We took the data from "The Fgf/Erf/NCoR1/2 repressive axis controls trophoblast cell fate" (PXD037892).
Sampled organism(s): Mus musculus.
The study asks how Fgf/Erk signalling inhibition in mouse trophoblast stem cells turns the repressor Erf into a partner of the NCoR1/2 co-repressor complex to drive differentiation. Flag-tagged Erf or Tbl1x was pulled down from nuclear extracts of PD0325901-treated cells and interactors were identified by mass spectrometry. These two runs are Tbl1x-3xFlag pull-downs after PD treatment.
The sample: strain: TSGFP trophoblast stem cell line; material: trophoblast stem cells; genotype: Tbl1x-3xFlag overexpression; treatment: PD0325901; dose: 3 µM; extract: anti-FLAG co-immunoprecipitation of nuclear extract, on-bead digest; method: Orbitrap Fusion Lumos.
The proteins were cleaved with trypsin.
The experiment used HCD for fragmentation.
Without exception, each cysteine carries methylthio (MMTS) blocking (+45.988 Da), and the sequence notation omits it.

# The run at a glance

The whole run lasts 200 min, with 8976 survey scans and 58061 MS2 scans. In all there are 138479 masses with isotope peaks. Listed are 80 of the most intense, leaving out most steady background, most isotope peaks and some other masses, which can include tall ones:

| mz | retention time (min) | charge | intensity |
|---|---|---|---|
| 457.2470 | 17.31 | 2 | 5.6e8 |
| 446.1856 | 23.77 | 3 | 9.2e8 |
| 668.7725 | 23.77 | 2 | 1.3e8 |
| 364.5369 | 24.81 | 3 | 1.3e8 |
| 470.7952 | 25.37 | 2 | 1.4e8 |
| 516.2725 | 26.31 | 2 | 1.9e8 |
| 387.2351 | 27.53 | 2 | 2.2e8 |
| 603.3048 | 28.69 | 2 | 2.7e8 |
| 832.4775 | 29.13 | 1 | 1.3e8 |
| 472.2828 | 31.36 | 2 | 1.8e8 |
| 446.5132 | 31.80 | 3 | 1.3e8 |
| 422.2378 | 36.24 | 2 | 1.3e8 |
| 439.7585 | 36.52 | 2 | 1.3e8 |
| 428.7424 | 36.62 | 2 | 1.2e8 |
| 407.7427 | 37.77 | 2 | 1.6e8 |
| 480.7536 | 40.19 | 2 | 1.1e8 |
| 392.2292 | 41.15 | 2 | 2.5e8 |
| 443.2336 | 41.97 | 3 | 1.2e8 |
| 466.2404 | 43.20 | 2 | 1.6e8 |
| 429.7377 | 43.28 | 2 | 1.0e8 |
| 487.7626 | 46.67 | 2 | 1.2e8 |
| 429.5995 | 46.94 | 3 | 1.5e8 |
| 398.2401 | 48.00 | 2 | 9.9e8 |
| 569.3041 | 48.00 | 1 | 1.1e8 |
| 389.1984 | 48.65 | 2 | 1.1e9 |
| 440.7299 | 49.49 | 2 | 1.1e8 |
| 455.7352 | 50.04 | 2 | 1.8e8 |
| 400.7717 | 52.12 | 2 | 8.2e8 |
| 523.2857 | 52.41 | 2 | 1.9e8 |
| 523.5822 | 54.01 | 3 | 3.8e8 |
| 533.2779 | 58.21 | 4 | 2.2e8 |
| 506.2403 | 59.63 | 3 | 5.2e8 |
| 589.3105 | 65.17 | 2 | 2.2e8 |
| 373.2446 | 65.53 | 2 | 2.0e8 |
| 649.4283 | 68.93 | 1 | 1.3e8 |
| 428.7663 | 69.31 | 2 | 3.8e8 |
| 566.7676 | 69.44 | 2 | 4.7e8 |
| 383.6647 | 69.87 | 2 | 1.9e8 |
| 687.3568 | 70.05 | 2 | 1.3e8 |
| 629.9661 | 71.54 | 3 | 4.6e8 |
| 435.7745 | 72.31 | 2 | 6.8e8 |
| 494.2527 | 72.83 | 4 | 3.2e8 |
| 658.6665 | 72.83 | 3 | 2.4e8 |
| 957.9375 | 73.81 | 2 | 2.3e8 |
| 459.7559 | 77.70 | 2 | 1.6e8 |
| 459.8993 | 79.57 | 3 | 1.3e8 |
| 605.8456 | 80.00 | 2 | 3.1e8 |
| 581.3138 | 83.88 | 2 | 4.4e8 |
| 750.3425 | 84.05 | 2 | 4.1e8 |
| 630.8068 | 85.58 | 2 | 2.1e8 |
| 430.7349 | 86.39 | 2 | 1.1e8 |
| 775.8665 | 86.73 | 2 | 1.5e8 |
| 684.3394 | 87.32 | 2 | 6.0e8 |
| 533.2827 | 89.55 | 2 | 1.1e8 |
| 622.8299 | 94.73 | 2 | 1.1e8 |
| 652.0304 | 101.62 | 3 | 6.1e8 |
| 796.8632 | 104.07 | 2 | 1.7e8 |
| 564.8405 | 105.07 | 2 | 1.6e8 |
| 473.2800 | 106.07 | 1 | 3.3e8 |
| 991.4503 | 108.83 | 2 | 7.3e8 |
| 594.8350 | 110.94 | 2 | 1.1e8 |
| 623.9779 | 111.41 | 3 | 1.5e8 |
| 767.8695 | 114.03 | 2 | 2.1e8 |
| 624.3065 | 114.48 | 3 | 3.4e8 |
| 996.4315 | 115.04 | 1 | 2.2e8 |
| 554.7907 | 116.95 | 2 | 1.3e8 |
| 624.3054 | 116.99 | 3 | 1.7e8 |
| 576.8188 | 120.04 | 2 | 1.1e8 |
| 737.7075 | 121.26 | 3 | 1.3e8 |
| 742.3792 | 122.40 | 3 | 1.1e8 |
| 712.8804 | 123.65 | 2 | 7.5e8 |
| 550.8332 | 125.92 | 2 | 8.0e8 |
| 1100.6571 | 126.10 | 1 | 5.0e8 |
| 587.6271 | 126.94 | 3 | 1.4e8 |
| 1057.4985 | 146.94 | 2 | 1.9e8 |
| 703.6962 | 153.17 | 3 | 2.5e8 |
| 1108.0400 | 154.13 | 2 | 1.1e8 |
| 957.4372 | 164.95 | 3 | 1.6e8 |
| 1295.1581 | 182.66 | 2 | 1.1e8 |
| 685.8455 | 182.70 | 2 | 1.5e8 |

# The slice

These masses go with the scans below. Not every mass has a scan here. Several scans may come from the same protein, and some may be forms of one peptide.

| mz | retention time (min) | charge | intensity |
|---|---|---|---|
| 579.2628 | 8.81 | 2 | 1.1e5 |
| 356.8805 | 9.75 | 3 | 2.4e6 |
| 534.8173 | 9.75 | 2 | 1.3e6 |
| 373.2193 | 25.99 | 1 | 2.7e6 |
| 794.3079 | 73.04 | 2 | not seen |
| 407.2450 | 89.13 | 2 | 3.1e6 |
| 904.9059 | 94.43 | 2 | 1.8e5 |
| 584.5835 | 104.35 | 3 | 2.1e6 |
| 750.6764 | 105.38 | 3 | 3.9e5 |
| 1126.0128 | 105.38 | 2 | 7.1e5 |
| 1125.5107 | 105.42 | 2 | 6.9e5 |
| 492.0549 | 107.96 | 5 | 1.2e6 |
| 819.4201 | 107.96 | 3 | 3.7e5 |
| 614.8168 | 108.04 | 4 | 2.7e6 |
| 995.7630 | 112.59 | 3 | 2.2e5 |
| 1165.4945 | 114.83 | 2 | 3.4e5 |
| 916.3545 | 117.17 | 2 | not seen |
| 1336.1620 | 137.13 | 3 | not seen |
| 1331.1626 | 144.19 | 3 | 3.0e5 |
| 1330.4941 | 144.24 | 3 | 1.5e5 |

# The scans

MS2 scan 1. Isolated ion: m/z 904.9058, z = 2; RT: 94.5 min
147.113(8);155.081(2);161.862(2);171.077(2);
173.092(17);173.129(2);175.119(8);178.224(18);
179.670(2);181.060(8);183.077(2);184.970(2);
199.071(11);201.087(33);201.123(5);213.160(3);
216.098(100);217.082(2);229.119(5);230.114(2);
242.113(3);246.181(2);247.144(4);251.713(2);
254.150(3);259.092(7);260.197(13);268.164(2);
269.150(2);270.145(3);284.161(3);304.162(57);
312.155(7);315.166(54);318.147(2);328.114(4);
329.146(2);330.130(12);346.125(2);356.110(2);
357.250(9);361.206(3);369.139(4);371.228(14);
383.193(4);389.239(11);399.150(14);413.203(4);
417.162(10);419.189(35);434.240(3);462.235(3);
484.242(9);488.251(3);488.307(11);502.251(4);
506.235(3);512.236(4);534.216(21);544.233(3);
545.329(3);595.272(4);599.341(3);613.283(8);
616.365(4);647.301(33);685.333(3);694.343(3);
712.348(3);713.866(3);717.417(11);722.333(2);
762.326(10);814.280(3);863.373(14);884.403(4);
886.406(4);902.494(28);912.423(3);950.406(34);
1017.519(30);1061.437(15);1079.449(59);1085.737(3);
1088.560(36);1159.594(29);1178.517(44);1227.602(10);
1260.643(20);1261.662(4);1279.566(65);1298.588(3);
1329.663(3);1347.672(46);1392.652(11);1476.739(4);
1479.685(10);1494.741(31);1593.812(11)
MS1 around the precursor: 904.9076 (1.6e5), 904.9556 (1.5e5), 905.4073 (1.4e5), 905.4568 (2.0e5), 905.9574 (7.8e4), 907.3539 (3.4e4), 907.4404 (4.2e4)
What it could be: {"AEESLTVESTDLN[Deamidated]DER": 0.99}
Ion assignments: 175.119 is y1 | 304.162 is y2 | 419.189 is y3 | 534.216 is y4 | 647.301 is y5 | 762.326 is y6 | 863.373 is y7 | 950.406 is y8 | 1079.449 is y9 | 1178.517 is y10 | 1279.566 is y11 | 1392.652 is y12 | 1479.685 is y13 | 201.087 is b2 | 330.130 is b3 | 417.162 is b4 | 1061.437 is y9-H2O | 183.077 is b2-H2O | 399.150 is b4-H2O | 512.236 is b5-H2O | 613.283 is b6-H2O | 712.348 is b7-H2O | 173.092 is a2 | 173.129 is int. SL-CO | 199.071 is int. ES-H2O | 201.123 is int. SL | 217.082 is int. ES | 229.119 is int. VE | 259.092 is int. EE | 328.114 is int. EES-H2O | 346.125 is int. EES

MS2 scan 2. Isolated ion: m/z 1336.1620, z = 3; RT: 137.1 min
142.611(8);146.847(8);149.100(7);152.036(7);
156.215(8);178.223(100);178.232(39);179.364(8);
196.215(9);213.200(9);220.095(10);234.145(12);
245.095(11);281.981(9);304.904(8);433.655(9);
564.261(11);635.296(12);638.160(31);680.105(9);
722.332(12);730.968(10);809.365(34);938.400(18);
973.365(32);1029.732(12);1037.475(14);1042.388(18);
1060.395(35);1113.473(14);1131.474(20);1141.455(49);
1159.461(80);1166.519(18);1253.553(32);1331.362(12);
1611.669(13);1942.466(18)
What it could be: {"HFSEDNNESVPM[Oxidation]ECDSFCSDQNESEVESSANTDSK picked at isotope +1": 0.85, "HFSEDNNESVP[Oxidation]MECDSFCSDQNESEVESSANTDSK picked at isotope +1": 0.05}
The site of the modification is ambiguous.
Ion assignments under the best match: 234.145 is y2 | 564.261 is y5 | 635.296 is y6 | 722.332 is y7 | 809.365 is y8 | 938.400 is y9 | 1037.475 is y10 | 1166.519 is y11 | 1253.553 is y12 | 973.365 is b8 | 1060.395 is b9 | 1159.461 is b10 | 1042.388 is b9-H2O | 1141.455 is b10-H2O | 1131.474 is a10 | 245.095 is int. PM[Oxidation] | 638.160 is int. PM[Oxidation]ECD

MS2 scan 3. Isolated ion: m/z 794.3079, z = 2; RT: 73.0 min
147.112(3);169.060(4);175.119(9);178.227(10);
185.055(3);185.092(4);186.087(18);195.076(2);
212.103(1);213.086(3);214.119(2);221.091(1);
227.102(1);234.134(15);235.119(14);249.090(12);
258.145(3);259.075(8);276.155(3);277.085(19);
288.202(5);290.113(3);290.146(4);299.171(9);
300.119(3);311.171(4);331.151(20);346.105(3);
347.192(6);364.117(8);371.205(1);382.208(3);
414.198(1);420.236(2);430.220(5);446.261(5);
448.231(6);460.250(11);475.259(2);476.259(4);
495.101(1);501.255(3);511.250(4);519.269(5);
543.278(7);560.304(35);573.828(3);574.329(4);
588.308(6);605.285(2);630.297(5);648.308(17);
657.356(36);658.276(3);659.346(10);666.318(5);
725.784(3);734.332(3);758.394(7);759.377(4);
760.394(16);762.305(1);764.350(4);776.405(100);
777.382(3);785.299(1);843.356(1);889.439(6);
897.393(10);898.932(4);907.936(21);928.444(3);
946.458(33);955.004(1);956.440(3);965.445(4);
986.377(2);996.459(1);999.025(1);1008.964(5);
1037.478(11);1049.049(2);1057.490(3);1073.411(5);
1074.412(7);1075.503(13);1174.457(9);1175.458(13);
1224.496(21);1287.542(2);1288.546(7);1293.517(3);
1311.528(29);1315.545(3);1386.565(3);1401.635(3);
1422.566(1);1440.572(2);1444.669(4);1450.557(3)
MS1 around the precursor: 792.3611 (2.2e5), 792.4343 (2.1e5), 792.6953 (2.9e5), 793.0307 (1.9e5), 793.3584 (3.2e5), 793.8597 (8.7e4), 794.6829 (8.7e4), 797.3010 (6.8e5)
What it could be: {"M[Oxidation]ESCEGETAQGLDR": 0.99}
Ion assignments: 175.119 is y1 | 290.146 is y2 | 460.250 is y4 | 588.308 is y5 | 659.346 is y6 | 760.394 is y7 | 889.439 is y8 | 946.458 is y9 | 1075.503 is y10 | 1224.496 is y11 | 1311.528 is y12 | 1440.572 is y13 | 277.085 is b2 | 364.117 is b3 | 928.444 is y9-H2O | 1057.490 is y10-H2O | 1293.517 is y12-H2O | 1422.566 is y13-H2O | 213.086 is b2-CH4SO | 259.075 is b2-H2O | 300.119 is b3-CH4SO | 346.105 is b3-H2O | 495.101 is b4-H2O | 249.090 is a2 | 762.305 is precursor-CH4SO++ | 785.299 is precursor-H2O++ | 299.171 is int. QGL | 414.198 is int. QGLD
Probably mixed in: AGEEDRGQLEDDAVYEDQSQK, charge 3, m/z 794.68; its peaks: 147.112 is y1 | 605.285 is y5 | 658.276 is b6 | 734.332 is y6 | 843.356 is b8 | 897.393 is y7 | 956.440 is b9 | 996.459 is y8 | 1315.545 is b12

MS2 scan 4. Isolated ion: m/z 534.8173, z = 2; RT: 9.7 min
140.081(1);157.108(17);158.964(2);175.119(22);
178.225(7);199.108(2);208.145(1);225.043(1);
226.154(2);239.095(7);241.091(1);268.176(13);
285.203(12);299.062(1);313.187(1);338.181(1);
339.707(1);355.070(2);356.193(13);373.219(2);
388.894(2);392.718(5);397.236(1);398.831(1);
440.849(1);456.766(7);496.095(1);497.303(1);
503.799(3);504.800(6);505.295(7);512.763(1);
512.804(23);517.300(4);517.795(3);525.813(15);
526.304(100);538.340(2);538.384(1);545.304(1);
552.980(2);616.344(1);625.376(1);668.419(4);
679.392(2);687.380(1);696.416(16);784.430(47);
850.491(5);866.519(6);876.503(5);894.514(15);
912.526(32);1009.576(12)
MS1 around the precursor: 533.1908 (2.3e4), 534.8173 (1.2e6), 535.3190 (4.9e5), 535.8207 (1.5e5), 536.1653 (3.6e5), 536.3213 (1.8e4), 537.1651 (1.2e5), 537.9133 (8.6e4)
What it could be: {"RKPAATAPTR": 0.99}
Ion assignments: 175.119 is y1 | 373.219 is y3 | 545.304 is y5 | 616.344 is y6 | 687.380 is y7 | 784.430 is y8 | 392.718 is y8++ | 912.526 is y9 | 456.766 is y9++ | 285.203 is b2 | 625.376 is b6 | 696.416 is b7 | 397.236 is b8++ | 894.514 is b9 | 157.108 is y1-H2O | 356.193 is y3-NH3 | 268.176 is b2-NH3 | 679.392 is b7-NH3 | 339.707 is b7-H2O++ | 876.503 is b9-H2O | 668.419 is a7 | 866.519 is a9 | 525.813 is precursor-H2O++ | 526.304 is precursor-NH3++ | 199.108 is int. PT | 226.154 is int. KP

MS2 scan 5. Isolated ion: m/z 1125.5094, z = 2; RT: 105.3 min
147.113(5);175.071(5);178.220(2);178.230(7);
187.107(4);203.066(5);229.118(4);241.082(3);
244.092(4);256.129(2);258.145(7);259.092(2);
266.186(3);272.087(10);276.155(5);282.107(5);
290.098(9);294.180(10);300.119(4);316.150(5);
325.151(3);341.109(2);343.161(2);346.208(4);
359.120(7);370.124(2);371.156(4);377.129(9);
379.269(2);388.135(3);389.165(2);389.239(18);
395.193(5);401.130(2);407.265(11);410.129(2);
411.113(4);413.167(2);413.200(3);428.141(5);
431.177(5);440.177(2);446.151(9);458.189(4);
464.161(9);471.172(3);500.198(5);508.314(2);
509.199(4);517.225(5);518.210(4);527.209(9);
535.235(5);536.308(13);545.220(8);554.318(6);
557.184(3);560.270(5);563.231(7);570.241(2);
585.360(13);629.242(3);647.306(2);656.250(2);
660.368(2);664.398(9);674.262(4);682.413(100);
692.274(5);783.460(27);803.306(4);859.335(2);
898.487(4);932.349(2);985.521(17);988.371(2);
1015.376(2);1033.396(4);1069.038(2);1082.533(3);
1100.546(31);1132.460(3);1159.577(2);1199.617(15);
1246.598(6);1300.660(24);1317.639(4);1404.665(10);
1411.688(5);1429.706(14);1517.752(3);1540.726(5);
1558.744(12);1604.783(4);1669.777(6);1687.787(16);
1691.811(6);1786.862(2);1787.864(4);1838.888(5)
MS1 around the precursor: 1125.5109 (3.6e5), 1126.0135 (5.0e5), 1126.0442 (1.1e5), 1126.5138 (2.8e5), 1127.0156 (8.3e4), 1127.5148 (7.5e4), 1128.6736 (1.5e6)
What it could be: {"SSSDSVEEETVDSDTPPVLEK": 0.99}
Ion assignments: 147.113 is y1 | 276.155 is y2 | 389.239 is y3 | 585.360 is y5 | 682.413 is y6 | 783.460 is y7 | 898.487 is y8 | 985.521 is y9 | 1100.546 is y10 | 1199.617 is y11 | 1300.660 is y12 | 1429.706 is y13 | 1558.744 is y14 | 1687.787 is y15 | 1786.862 is y16 | 175.071 is b2 | 377.129 is b4 | 464.161 is b5 | 563.231 is b6 | 692.274 is b7 | 258.145 is y2-H2O | 664.398 is y6-H2O | 1082.533 is y10-H2O | 1411.688 is y13-H2O | 1540.726 is y14-H2O | 1669.777 is y15-H2O | 244.092 is b3-H2O | 359.120 is b4-H2O | 446.151 is b5-H2O | 545.220 is b6-H2O | 674.262 is b7-H2O | 803.306 is b8-H2O | 932.349 is b9-H2O | 1033.396 is b10-H2O | 1132.460 is b11-H2O | 535.235 is a6 | 187.107 is int. SV | 203.066 is int. SD | 229.118 is int. VE | 241.082 is int. EE-H2O | 259.092 is int. EE | 272.087 is int. SSD-H2O | 290.098 is int. SSD | 294.180 is int. PPV | 316.150 is int. SVE | 370.124 is int. EEE-H2O | 388.135 is int. EEE | 389.165 is int. SDSV | 407.265 is int. PPVL | 431.177 is int. DSVE | 536.308 is int. PPVLE

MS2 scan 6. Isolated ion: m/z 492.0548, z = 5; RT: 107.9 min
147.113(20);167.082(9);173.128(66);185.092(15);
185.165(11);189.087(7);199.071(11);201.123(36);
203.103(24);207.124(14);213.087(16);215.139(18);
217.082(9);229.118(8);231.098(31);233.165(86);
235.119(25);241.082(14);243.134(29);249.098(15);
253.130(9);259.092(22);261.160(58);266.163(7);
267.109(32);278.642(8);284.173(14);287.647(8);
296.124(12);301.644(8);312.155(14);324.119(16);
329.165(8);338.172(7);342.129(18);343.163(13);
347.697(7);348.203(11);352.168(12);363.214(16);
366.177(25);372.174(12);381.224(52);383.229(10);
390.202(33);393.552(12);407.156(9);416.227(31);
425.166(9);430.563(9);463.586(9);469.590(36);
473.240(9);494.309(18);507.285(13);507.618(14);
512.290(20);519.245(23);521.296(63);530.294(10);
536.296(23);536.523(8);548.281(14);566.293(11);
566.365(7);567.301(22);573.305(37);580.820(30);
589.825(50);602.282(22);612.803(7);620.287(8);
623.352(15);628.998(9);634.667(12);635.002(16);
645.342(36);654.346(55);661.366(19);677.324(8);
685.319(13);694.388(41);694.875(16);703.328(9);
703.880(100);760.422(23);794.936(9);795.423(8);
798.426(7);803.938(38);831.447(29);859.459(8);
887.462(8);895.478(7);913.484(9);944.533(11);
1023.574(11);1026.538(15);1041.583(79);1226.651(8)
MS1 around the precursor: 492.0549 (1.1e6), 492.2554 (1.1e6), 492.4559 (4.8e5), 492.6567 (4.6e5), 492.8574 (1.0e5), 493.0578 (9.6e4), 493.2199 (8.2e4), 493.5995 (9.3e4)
What it could be: {"FLEETTESLVEHPIHAELPHK": 0.99}
Ion assignments: 147.113 is y1 | 284.173 is y2 | 381.224 is y3 | 494.309 is y4 | 623.352 is y5 | 694.388 is y6 | 347.697 is y6++ | 831.447 is y7 | 416.227 is y7++ | 944.533 is y8 | 1041.583 is y9 | 521.296 is y9++ | 589.825 is y10++ | 393.552 is y10+++ | 654.346 is y11++ | 703.880 is y12++ | 469.590 is y12+++ | 760.422 is y13++ | 507.285 is y13+++ | 803.938 is y14++ | 536.296 is y14+++ | 261.160 is b2 | 390.202 is b3 | 519.245 is b4 | 620.287 is b5 | 266.163 is y2-H2O | 363.214 is y3-H2O | 1023.574 is y9-H2O | 512.290 is y9-H2O++ | 580.820 is y10-H2O++ | 645.342 is y11-H2O++ | 694.875 is y12-H2O++ | 794.936 is y14-H2O++ | 795.423 is y14-NH3++ | 859.459 is y15-H2O++ | 602.282 is b5-H2O | 703.328 is b6-H2O | 233.165 is a2 | 173.128 is int. SL-CO | 185.092 is int. TT-H2O | 189.087 is int. ES-CO | 199.071 is int. ES-H2O | 201.123 is int. SL | 203.103 is int. TT | 207.124 is int. HP-CO | 213.087 is int. ET-H2O | 215.139 is int. LE-CO | 217.082 is int. ES | 229.118 is int. VE | 231.098 is int. ET | 235.119 is int. HP | 241.082 is int. EE-H2O | 243.134 is int. LE | 249.098 is int. EH-H2O | 259.092 is int. EE | 267.109 is int. EH | 348.203 is int. HPI | 366.177 is int. VEH | 372.174 is int. LEE | 548.281 is int. PIHAE | 661.366 is int. PIHAEL | 507.618 is y13+++ 13C

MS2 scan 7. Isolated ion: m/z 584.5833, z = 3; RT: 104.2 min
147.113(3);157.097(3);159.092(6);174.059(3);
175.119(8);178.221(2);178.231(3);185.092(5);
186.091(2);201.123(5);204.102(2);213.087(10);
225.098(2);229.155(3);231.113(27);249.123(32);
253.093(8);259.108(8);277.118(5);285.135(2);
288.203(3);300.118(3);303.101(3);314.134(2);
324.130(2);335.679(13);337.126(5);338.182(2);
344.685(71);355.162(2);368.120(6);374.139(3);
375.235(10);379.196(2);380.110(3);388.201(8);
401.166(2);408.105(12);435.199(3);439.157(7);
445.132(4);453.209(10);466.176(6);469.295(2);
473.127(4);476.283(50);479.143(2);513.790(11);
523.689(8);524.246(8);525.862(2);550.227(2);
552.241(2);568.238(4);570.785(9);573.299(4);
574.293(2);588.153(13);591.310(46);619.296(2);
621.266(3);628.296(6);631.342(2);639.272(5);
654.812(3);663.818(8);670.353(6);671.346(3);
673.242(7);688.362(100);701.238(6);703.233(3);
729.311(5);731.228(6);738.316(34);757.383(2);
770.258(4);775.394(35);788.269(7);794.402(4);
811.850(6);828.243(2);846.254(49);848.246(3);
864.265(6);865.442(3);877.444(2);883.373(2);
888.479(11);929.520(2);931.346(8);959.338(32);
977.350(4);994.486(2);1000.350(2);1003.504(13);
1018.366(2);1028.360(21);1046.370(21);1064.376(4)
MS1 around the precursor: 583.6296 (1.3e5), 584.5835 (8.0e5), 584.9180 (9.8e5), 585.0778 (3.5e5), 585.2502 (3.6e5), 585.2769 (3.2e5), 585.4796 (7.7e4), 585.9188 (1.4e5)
What it could be: {"EFCADHDISPDTSLR": 0.99}
Ion assignments: 175.119 is y1 | 288.203 is y2 | 375.235 is y3 | 476.283 is y4 | 591.310 is y5 | 688.362 is y6 | 344.685 is y6++ | 775.394 is y7 | 388.201 is y7++ | 888.479 is y8 | 1003.504 is y9 | 570.785 is y10++ | 628.296 is y11++ | 663.818 is y12++ | 738.316 is y13++ | 811.850 is y14++ | 277.118 is b2 | 864.265 is b7 | 977.350 is b8 | 1064.376 is b9 | 573.299 is y5-H2O | 670.353 is y6-H2O | 335.679 is y6-H2O++ | 757.383 is y7-H2O | 379.196 is y7-H2O++ | 619.296 is y11-H2O++ | 654.812 is y12-H2O++ | 729.311 is y13-H2O++ | 259.108 is b2-H2O | 408.105 is b3-H2O | 479.143 is b4-H2O | 731.228 is b6-H2O | 846.254 is b7-H2O | 959.338 is b8-H2O | 1046.370 is b9-H2O | 523.689 is b9-H2O++ | 249.123 is a2 | 157.097 is int. SP-CO | 185.092 is int. SP | 201.123 is int. IS | 213.087 is int. PD | 225.098 is int. DH-CO | 253.093 is int. DH | 300.118 is int. SPD | 314.134 is int. PDT | 324.130 is int. ADH | 368.120 is int. DHD | 401.166 is int. SPDT | 439.157 is int. ADHD | 453.209 is int. HDIS | 473.127 is int. CADH

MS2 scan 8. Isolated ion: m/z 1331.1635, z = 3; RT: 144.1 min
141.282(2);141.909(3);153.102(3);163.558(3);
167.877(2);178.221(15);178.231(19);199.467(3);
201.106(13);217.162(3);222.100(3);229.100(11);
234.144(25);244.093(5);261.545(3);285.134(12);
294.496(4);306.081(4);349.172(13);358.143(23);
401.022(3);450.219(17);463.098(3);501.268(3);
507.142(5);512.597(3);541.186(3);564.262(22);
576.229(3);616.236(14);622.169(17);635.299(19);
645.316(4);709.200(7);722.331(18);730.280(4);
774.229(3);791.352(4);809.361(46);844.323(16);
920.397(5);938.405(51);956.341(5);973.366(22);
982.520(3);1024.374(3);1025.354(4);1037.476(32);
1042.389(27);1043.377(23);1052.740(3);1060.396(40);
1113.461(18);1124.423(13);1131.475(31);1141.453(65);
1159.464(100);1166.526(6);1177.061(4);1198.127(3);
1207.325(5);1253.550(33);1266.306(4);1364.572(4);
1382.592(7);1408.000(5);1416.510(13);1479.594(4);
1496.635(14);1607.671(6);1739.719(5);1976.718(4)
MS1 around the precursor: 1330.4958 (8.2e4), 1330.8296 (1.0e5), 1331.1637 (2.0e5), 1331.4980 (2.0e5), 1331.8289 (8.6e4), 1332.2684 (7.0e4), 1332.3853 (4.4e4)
What it could be: {"HFSEDNNESVPMECDSFCSDQNESEVESSANTDSK picked at isotope +2": 0.99}
Ion assignments: 234.144 is y2 | 349.172 is y3 | 450.219 is y4 | 564.262 is y5 | 635.299 is y6 | 722.331 is y7 | 809.361 is y8 | 938.405 is y9 | 1037.476 is y10 | 1166.526 is y11 | 1253.550 is y12 | 1382.592 is y13 | 1496.635 is y14 | 1739.719 is y16 | 285.134 is b2 | 616.236 is b5 | 730.280 is b6 | 844.323 is b7 | 973.366 is b8 | 1060.396 is b9 | 1159.464 is b10 | 791.352 is y8-H2O | 920.397 is y9-H2O | 1364.572 is y13-H2O | 1607.671 is y15-NH3 | 956.341 is b8-NH3 | 1042.389 is b9-H2O | 1043.377 is b9-NH3 | 1141.453 is b10-H2O | 1131.475 is a10 | 201.106 is int. PM-CO | 229.100 is int. PM | 244.093 is int. NE | 358.143 is int. PME | 507.142 is int. PMEC | 622.169 is int. PMECD | 709.200 is int. PMECDS

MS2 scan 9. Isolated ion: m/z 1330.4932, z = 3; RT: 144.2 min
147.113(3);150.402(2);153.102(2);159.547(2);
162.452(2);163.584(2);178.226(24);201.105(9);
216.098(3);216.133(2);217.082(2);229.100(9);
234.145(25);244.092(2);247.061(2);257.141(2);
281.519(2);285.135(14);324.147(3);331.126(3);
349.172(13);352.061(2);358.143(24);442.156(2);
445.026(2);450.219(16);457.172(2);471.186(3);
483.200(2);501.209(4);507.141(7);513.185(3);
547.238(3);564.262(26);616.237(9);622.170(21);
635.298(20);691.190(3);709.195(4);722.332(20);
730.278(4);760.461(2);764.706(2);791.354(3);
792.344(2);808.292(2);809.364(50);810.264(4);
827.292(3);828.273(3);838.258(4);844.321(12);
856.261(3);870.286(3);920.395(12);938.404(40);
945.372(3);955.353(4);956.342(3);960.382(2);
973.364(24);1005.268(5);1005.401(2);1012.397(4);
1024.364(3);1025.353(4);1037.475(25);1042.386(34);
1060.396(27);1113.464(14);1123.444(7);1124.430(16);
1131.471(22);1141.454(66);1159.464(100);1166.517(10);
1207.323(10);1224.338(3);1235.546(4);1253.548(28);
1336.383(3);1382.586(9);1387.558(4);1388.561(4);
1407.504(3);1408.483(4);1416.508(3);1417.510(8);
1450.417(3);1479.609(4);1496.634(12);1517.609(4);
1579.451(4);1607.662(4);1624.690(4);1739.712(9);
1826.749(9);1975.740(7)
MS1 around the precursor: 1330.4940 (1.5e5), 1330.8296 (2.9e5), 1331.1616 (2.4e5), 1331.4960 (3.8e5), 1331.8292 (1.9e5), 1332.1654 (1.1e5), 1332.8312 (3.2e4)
What it could be: {"HFSEDNNESVPMECDSFCSDQNESEVESSANTDSK": 0.99}
Ion assignments: 147.113 is y1 | 234.145 is y2 | 349.172 is y3 | 450.219 is y4 | 564.262 is y5 | 635.298 is y6 | 722.332 is y7 | 809.364 is y8 | 938.404 is y9 | 1037.475 is y10 | 1166.517 is y11 | 1253.548 is y12 | 1382.586 is y13 | 1496.634 is y14 | 1624.690 is y15 | 1739.712 is y16 | 1826.749 is y17 | 1975.740 is y18 | 285.135 is b2 | 501.209 is b4 | 616.237 is b5 | 730.278 is b6 | 844.321 is b7 | 973.364 is b8 | 1060.396 is b9 | 1159.464 is b10 | 1387.558 is b12 | 216.133 is y2-H2O | 547.238 is y5-NH3 | 791.354 is y8-H2O | 920.395 is y9-H2O | 1235.546 is y12-H2O | 1479.609 is y14-NH3 | 1607.662 is y15-NH3 | 1407.504 is y25-NH3++ | 483.200 is b4-H2O | 827.292 is b7-NH3 | 955.353 is b8-H2O | 956.342 is b8-NH3 | 1042.386 is b9-H2O | 1141.454 is b10-H2O | 257.141 is a2 | 945.372 is a8 | 1131.471 is a10 | 201.105 is int. PM-CO | 216.098 is int. NT | 217.082 is int. SE | 229.100 is int. PM | 244.092 is int. NE | 331.126 is int. NES | 352.061 is int. CDS | 358.143 is int. PME | 507.141 is int. PMEC | 622.170 is int. PMECD | 709.195 is int. PMECDS | 1388.561 is b12 13C

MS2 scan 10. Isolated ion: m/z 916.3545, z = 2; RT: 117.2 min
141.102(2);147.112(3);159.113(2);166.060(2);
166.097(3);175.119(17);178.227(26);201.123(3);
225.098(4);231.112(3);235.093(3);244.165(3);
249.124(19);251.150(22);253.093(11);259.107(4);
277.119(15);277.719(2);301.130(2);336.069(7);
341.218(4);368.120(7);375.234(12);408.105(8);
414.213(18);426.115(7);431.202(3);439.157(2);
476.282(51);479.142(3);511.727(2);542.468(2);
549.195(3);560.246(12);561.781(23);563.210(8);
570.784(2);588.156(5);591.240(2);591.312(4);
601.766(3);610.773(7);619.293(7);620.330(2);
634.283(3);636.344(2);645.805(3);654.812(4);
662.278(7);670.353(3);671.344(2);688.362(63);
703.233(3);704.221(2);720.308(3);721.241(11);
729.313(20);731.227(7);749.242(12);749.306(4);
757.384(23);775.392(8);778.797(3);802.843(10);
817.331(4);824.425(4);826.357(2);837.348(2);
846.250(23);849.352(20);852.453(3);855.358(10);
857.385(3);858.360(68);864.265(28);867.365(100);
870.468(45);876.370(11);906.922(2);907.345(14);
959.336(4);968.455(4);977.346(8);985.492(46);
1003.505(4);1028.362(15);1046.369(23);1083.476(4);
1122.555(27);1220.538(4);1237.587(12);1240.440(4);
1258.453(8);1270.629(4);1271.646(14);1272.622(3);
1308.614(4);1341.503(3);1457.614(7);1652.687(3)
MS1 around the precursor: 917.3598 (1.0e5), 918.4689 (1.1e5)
Relative to scan 7, this peptide measures about 79.97 Da heavier. Recurring here: that scan's b2, b7, b8, y1, y3, y4, y5 and y6. Shifted by that mass, divided by the ion's charge: that scan's y7 to 855.358, y8 to 968.455, y9 to 1083.476, y10++ to 610.773.
What it could be: {"EFCADHDIS[Phospho]PDTSLR": 0.99}
Ion assignments: 175.119 is y1 | 375.234 is y3 | 476.282 is y4 | 591.312 is y5 | 688.362 is y6 | 855.358 is y7 | 968.455 is y8 | 1083.476 is y9 | 1220.538 is y10 | 610.773 is y10++ | 277.119 is b2 | 426.115 is b3 | 749.242 is b6 | 864.265 is b7 | 977.346 is b8 | 670.353 is y6-H2O | 671.344 is y6-NH3 | 757.384 is y7-H3PO4 | 837.348 is y7-H2O | 870.468 is y8-H3PO4 | 985.492 is y9-H3PO4 | 1122.555 is y10-H3PO4 | 561.781 is y10-H3PO4++ | 601.766 is y10-H2O++ | 1237.587 is y11-H3PO4 | 619.293 is y11-H3PO4++ | 1308.614 is y12-H3PO4 | 654.812 is y12-H3PO4++ | 1457.614 is y13-H3PO4 | 729.313 is y13-H3PO4++ | 802.843 is y14-H3PO4++ | 259.107 is b2-H2O | 408.105 is b3-H2O | 479.142 is b4-H2O | 731.227 is b6-H2O | 846.250 is b7-H2O | 959.336 is b8-H2O | 1046.369 is b9-H3PO4 | 1258.453 is b11-H3PO4 | 249.124 is a2 | 721.241 is a6 | 867.365 is precursor-H3PO4++ | 907.345 is precursor-H2O++ | 201.123 is int. SL | 225.098 is int. DH-CO | 253.093 is int. DH | 336.069 is int. CAD | 368.120 is int. DHD | 439.157 is int. ADHD

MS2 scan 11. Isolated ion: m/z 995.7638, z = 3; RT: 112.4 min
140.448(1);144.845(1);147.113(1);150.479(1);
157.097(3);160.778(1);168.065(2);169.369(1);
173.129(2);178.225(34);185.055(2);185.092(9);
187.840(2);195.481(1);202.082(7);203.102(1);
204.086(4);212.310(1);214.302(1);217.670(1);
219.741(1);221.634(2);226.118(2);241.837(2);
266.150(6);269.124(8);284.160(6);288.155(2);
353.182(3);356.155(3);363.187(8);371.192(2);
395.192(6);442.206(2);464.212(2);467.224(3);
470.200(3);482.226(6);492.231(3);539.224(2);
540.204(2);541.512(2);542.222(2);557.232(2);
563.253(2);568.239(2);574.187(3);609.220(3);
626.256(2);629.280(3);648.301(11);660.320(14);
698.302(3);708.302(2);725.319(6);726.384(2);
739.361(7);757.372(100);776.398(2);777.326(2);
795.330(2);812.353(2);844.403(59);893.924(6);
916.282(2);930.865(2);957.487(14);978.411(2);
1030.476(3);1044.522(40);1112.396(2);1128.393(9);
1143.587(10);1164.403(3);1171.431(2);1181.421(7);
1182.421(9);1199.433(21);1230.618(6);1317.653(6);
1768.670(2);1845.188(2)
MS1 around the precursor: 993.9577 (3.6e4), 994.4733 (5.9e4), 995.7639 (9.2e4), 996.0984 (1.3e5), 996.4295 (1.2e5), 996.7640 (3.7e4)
What it could be: {"SPVSNYSECDAPGNSNSSVSISPPAESEK": 0.99}
Ion assignments: 147.113 is y1 | 363.187 is y3 | 492.231 is y4 | 660.320 is y6 | 757.372 is y7 | 844.403 is y8 | 957.487 is y9 | 1044.522 is y10 | 1143.587 is y11 | 1230.618 is y12 | 1317.653 is y13 | 893.924 is y18++ | 185.092 is b2 | 284.160 is b3 | 371.192 is b4 | 648.301 is b6 | 1128.393 is b10 | 1199.433 is b11 | 739.361 is y7-H2O | 266.150 is b3-H2O | 353.182 is b4-H2O | 467.224 is b5-H2O | 1181.421 is b11-H2O | 157.097 is a2 | 1171.431 is a11 | 202.082 is int. SN | 226.118 is int. APG | 269.124 is int. PGN | 288.155 is int. SIS | 356.155 is int. PGNS | 395.192 is int. PPAE | 464.212 is int. VSNY | 470.200 is int. PGNSN | 482.226 is int. PPAES | 557.232 is int. PGNSNS | 1182.421 is b11-H2O 13C

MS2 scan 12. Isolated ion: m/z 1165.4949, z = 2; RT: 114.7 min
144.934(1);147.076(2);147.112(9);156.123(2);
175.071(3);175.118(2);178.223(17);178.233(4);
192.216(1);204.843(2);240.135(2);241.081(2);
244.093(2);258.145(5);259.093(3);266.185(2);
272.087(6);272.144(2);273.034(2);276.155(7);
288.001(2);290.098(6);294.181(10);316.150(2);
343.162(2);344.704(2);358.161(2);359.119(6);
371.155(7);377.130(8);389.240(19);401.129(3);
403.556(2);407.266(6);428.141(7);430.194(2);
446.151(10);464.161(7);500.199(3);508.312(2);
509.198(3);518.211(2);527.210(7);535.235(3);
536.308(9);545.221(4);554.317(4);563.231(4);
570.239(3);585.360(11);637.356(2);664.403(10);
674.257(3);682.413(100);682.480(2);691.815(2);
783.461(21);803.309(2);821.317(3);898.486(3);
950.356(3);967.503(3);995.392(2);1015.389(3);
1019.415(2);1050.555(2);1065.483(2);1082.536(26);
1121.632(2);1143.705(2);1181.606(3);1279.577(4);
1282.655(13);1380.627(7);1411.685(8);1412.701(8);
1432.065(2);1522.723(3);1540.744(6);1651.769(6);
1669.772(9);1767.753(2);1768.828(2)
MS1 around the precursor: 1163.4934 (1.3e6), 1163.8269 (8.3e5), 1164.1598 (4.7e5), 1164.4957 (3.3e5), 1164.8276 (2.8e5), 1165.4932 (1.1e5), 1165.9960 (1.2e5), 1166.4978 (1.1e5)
Relative to scan 5, the neutral mass is about 79.97 Da heavier. Recurring here: that scan's b6, y1, y2, y3, y5, y6, y7 and y8. Moved by the same mass: scan 5's y9 to 1065.483, y11 to 1279.577, y12 to 1380.627, y15 to 1767.753.
What it could be: {"SSSDSVEEETVDS[Phospho]DTPPVLEK": 0.98}
Ion assignments: 147.112 is y1 | 276.155 is y2 | 389.240 is y3 | 585.360 is y5 | 682.413 is y6 | 783.461 is y7 | 898.486 is y8 | 1065.483 is y9 | 1279.577 is y11 | 1380.627 is y12 | 1767.753 is y15 | 175.071 is b2 | 377.130 is b4 | 464.161 is b5 | 563.231 is b6 | 821.317 is b8 | 950.356 is b9 | 258.145 is y2-H2O | 664.403 is y6-H2O | 967.503 is y9-H3PO4 | 1082.536 is y10-H3PO4 | 1181.606 is y11-H3PO4 | 1282.655 is y12-H3PO4 | 1411.685 is y13-H3PO4 | 1540.744 is y14-H3PO4 | 1669.772 is y15-H3PO4 | 244.093 is b3-H2O | 359.119 is b4-H2O | 446.151 is b5-H2O | 545.221 is b6-H2O | 674.257 is b7-H2O | 803.309 is b8-H2O | 147.076 is a2 | 535.235 is a6 | 241.081 is int. EE-H2O | 259.093 is int. EE | 272.087 is int. SSD-H2O | 290.098 is int. SSD | 294.181 is int. PPV | 316.150 is int. SVE | 358.161 is int. VEE | 407.266 is int. PPVL | 536.308 is int. PPVLE

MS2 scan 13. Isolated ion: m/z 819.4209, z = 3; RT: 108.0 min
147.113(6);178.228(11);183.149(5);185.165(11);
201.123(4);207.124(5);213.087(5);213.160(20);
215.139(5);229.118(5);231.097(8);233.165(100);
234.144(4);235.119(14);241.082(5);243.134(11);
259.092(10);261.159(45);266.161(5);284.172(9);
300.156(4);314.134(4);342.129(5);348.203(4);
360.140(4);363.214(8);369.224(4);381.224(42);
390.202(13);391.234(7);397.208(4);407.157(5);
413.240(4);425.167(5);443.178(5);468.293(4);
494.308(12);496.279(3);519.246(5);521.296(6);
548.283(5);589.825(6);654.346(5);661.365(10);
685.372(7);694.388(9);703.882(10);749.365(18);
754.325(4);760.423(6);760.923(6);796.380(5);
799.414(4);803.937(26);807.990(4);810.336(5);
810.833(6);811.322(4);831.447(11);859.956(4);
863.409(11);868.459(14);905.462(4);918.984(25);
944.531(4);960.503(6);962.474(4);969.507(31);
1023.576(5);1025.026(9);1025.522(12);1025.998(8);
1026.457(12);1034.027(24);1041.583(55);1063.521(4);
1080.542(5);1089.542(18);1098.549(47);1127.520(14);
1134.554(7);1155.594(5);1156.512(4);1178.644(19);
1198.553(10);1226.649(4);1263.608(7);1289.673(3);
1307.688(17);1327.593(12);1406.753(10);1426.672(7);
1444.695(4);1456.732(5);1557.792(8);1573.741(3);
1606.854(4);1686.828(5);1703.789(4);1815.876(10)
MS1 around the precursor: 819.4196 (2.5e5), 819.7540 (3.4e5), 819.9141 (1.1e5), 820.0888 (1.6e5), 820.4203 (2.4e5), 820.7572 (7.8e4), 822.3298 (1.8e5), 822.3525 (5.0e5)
The same neutral mass as scan 6, at another charge and at about the same time. Shared peaks include that scan's y8, y9, y9++, y10++, y11++, y12++, y13++ and y14++.
What it could be: {"FLEETTESLVEHPIHAELPHK": 0.99}
Ion assignments: 147.113 is y1 | 284.172 is y2 | 381.224 is y3 | 494.308 is y4 | 694.388 is y6 | 831.447 is y7 | 944.531 is y8 | 1041.583 is y9 | 521.296 is y9++ | 1178.644 is y10 | 589.825 is y10++ | 1307.688 is y11 | 654.346 is y11++ | 1406.753 is y12 | 703.882 is y12++ | 760.423 is y13++ | 803.937 is y14++ | 868.459 is y15++ | 918.984 is y16++ | 969.507 is y17++ | 1034.027 is y18++ | 1098.549 is y19++ | 261.159 is b2 | 390.202 is b3 | 519.246 is b4 | 266.161 is y2-H2O | 363.214 is y3-H2O | 1023.576 is y9-H2O | 1289.673 is y11-H2O | 960.503 is y17-H2O++ | 1025.026 is y18-H2O++ | 1025.522 is y18-NH3++ | 1089.542 is y19-H2O++ | 1815.876 is b16-H2O | 233.165 is a2 | 185.165 is int. LV-CO | 201.123 is int. SL | 207.124 is int. HP-CO | 213.087 is int. ET-H2O | 213.160 is int. LV | 215.139 is int. LE-CO | 229.118 is int. VE | 231.097 is int. ET | 235.119 is int. HP | 241.082 is int. EE-H2O | 243.134 is int. LE | 259.092 is int. EE | 342.129 is int. EET-H2O | 348.203 is int. HPI | 360.140 is int. EET | 548.283 is int. PIHAE | 661.365 is int. PIHAEL | 760.923 is y13++ 13C

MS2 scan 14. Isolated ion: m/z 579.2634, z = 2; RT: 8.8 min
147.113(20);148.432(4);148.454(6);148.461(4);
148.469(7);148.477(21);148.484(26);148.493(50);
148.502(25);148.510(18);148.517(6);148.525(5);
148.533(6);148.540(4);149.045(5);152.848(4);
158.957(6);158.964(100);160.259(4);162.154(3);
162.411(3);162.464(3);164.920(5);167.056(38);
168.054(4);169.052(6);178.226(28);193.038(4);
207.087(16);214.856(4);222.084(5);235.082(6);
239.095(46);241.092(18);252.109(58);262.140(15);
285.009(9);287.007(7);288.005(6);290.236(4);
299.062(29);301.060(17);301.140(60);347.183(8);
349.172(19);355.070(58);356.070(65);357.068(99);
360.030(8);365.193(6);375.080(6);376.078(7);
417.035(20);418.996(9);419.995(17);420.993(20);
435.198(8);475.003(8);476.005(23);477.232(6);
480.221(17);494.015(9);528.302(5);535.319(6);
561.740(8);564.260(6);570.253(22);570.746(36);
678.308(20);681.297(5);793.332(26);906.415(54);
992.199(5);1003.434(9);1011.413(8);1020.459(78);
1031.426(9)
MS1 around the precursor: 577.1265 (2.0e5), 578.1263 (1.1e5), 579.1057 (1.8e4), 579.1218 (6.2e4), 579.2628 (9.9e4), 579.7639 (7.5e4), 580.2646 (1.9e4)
What it could be: {"HNLDNSQSDK": 0.99}
Ion assignments: 147.113 is y1 | 262.140 is y2 | 349.172 is y3 | 477.232 is y4 | 564.260 is y5 | 678.308 is y6 | 793.332 is y7 | 906.415 is y8 | 1020.459 is y9 | 252.109 is b2 | 365.193 is b3 | 480.221 is b4 | 681.297 is b6 | 1011.413 is b9 | 1003.434 is y9-NH3 | 235.082 is b2-NH3 | 347.183 is b3-H2O | 570.253 is precursor-H2O++ | 570.746 is precursor-NH3++

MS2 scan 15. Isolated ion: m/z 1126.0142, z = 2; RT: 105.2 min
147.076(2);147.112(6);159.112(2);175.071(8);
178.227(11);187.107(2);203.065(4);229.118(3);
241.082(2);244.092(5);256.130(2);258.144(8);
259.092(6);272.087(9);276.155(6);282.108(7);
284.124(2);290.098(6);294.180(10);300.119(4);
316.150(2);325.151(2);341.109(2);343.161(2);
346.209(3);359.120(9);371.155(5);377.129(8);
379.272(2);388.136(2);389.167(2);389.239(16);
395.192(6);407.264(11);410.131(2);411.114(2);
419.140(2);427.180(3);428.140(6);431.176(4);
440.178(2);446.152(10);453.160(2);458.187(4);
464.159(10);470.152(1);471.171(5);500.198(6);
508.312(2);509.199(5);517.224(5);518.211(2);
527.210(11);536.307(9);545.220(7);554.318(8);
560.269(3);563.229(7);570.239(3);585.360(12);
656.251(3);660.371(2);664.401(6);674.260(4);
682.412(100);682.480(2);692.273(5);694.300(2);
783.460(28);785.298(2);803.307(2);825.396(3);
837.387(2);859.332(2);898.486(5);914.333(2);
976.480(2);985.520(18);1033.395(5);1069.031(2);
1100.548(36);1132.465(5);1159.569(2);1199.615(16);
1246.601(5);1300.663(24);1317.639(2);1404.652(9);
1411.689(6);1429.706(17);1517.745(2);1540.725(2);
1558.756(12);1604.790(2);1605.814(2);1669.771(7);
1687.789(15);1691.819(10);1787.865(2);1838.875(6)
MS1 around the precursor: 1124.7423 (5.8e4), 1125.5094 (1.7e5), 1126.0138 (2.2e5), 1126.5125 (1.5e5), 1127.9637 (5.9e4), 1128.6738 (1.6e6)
What it could be: {"SSSDSVEEETVDSDTPPVLEK picked at isotope +1": 0.99}
Ion assignments: 147.112 is y1 | 276.155 is y2 | 389.239 is y3 | 585.360 is y5 | 682.412 is y6 | 783.460 is y7 | 898.486 is y8 | 985.520 is y9 | 1100.548 is y10 | 1199.615 is y11 | 1300.663 is y12 | 1429.706 is y13 | 1558.756 is y14 | 1687.789 is y15 | 175.071 is b2 | 377.129 is b4 | 464.159 is b5 | 563.229 is b6 | 692.273 is b7 | 258.144 is y2-H2O | 664.401 is y6-H2O | 1411.689 is y13-H2O | 1540.725 is y14-H2O | 1669.771 is y15-H2O | 244.092 is b3-H2O | 359.120 is b4-H2O | 446.152 is b5-H2O | 545.220 is b6-H2O | 674.260 is b7-H2O | 803.307 is b8-H2O | 1033.395 is b10-H2O | 1132.465 is b11-H2O | 147.076 is a2 | 159.112 is int. SV-CO | 187.107 is int. SV | 203.065 is int. SD | 229.118 is int. VE | 241.082 is int. EE-H2O | 259.092 is int. EE | 272.087 is int. SSD-H2O | 290.098 is int. SSD | 294.180 is int. PPV | 316.150 is int. SVE | 388.136 is int. EEE | 389.167 is int. SDSV | 407.264 is int. PPVL | 419.140 is int. DSDT | 431.176 is int. DSVE | 536.307 is int. PPVLE

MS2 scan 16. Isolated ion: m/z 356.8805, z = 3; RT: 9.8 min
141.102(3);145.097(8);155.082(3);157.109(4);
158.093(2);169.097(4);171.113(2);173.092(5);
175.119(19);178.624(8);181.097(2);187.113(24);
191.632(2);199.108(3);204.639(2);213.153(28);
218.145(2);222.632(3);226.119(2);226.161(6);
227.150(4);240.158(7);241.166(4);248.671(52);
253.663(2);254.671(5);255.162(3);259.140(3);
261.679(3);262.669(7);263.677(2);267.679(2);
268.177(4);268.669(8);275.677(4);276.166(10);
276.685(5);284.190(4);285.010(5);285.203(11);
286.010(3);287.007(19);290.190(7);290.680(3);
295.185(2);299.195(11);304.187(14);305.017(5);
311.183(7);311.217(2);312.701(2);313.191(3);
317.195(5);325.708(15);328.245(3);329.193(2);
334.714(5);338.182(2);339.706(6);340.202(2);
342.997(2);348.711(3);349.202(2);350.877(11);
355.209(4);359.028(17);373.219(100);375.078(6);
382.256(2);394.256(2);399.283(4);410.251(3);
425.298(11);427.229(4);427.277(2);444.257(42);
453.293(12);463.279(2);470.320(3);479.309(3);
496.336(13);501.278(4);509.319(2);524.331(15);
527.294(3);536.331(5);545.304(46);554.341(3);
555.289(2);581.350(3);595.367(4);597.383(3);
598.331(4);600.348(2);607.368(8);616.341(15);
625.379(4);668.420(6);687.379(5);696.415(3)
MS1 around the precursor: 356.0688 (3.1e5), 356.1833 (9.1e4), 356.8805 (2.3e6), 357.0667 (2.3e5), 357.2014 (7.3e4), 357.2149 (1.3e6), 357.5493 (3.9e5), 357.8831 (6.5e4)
The same neutral mass as scan 4, at another charge and at about the same time. Shared peaks include scan 4's b2, b6, b7, y1, y3, y5, y6 and y7.
What it could be: {"RKPAATAPTR": 0.99}
Ion assignments: 175.119 is y1 | 276.166 is y2 | 373.219 is y3 | 187.113 is y3++ | 444.257 is y4 | 222.632 is y4++ | 545.304 is y5 | 616.341 is y6 | 687.379 is y7 | 285.203 is b2 | 382.256 is b3 | 191.632 is b3++ | 453.293 is b4 | 227.150 is b4++ | 524.331 is b5 | 262.669 is b5++ | 625.379 is b6 | 313.191 is b6++ | 696.415 is b7 | 348.711 is b7++ | 157.109 is y1-H2O | 158.093 is y1-NH3 | 259.140 is y2-NH3 | 355.209 is y3-H2O | 427.229 is y4-NH3 | 527.294 is y5-H2O | 598.331 is y6-H2O | 268.177 is b2-NH3 | 218.145 is b4-H2O++ | 253.663 is b5-H2O++ | 607.368 is b6-H2O | 304.187 is b6-H2O++ | 339.706 is b7-H2O++ | 340.202 is b7-NH3++ | 425.298 is a4 | 496.336 is a5 | 597.383 is a6 | 668.420 is a7 | 350.877 is precursor-H2O+++ | 141.102 is int. PA-CO | 145.097 is int. AT-CO | 155.082 is int. AT-H2O | 169.097 is int. PA | 171.113 is int. PT-CO | 173.092 is int. AT | 181.097 is int. PT-H2O | 199.108 is int. PT

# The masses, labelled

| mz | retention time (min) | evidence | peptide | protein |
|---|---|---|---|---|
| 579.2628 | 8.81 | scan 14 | HNLDNSQSDK | Scaf11 |
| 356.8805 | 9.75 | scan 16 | RKPAATAPTR | Scaf11 |
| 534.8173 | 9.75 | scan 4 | RKPAATAPTR | Scaf11 |
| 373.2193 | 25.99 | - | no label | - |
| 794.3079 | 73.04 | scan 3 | M[Oxidation]ESCEGETAQGLDR | Scaf11 |
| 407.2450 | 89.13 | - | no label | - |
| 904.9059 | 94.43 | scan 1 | AEESLTVESTDLN[Deamidated]DER | Scaf11 |
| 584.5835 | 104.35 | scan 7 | EFCADHDISPDTSLR | Scaf11 |
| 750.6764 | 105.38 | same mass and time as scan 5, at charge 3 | SSSDSVEEETVDSDTPPVLEK | Scaf11 |
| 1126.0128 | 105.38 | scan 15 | SSSDSVEEETVDSDTPPVLEK picked at isotope +1 | Scaf11 |
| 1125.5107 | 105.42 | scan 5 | SSSDSVEEETVDSDTPPVLEK | Scaf11 |
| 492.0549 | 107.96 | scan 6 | FLEETTESLVEHPIHAELPHK | Scaf11 |
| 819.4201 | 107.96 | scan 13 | FLEETTESLVEHPIHAELPHK | Scaf11 |
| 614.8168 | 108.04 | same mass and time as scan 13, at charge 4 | FLEETTESLVEHPIHAELPHK | Scaf11 |
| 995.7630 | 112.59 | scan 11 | SPVSNYSECDAPGNSNSSVSISPPAESEK | Scaf11 |
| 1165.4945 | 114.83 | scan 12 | SSSDSVEEETVDS[Phospho]DTPPVLEK | Scaf11 |
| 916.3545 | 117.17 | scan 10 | EFCADHDIS[Phospho]PDTSLR | Scaf11 |
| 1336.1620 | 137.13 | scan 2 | HFSEDNNESVPM[Oxidation]ECDSFCSDQNESEVESSANTDSK picked at isotope +1 (site uncertain) | Scaf11 |
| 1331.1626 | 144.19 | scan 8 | HFSEDNNESVPMECDSFCSDQNESEVESSANTDSK picked at isotope +2 | Scaf11 |
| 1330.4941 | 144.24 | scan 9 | HFSEDNNESVPMECDSFCSDQNESEVESSANTDSK | Scaf11 |

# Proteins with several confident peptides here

- Scans 1, 2, 3, 4, 5, 6, 7, 8, 9, 10, 11, 12, 13, 14, 15 and 16: 9 peptides of SR-related CTD-associated factor 11 (Scaf11, E9PZM7). These scans cover residues 310-319, 336-364, 398-418, 490-504, 569-584, 612-625, 699-729 and 737-771 of its 1456 residues.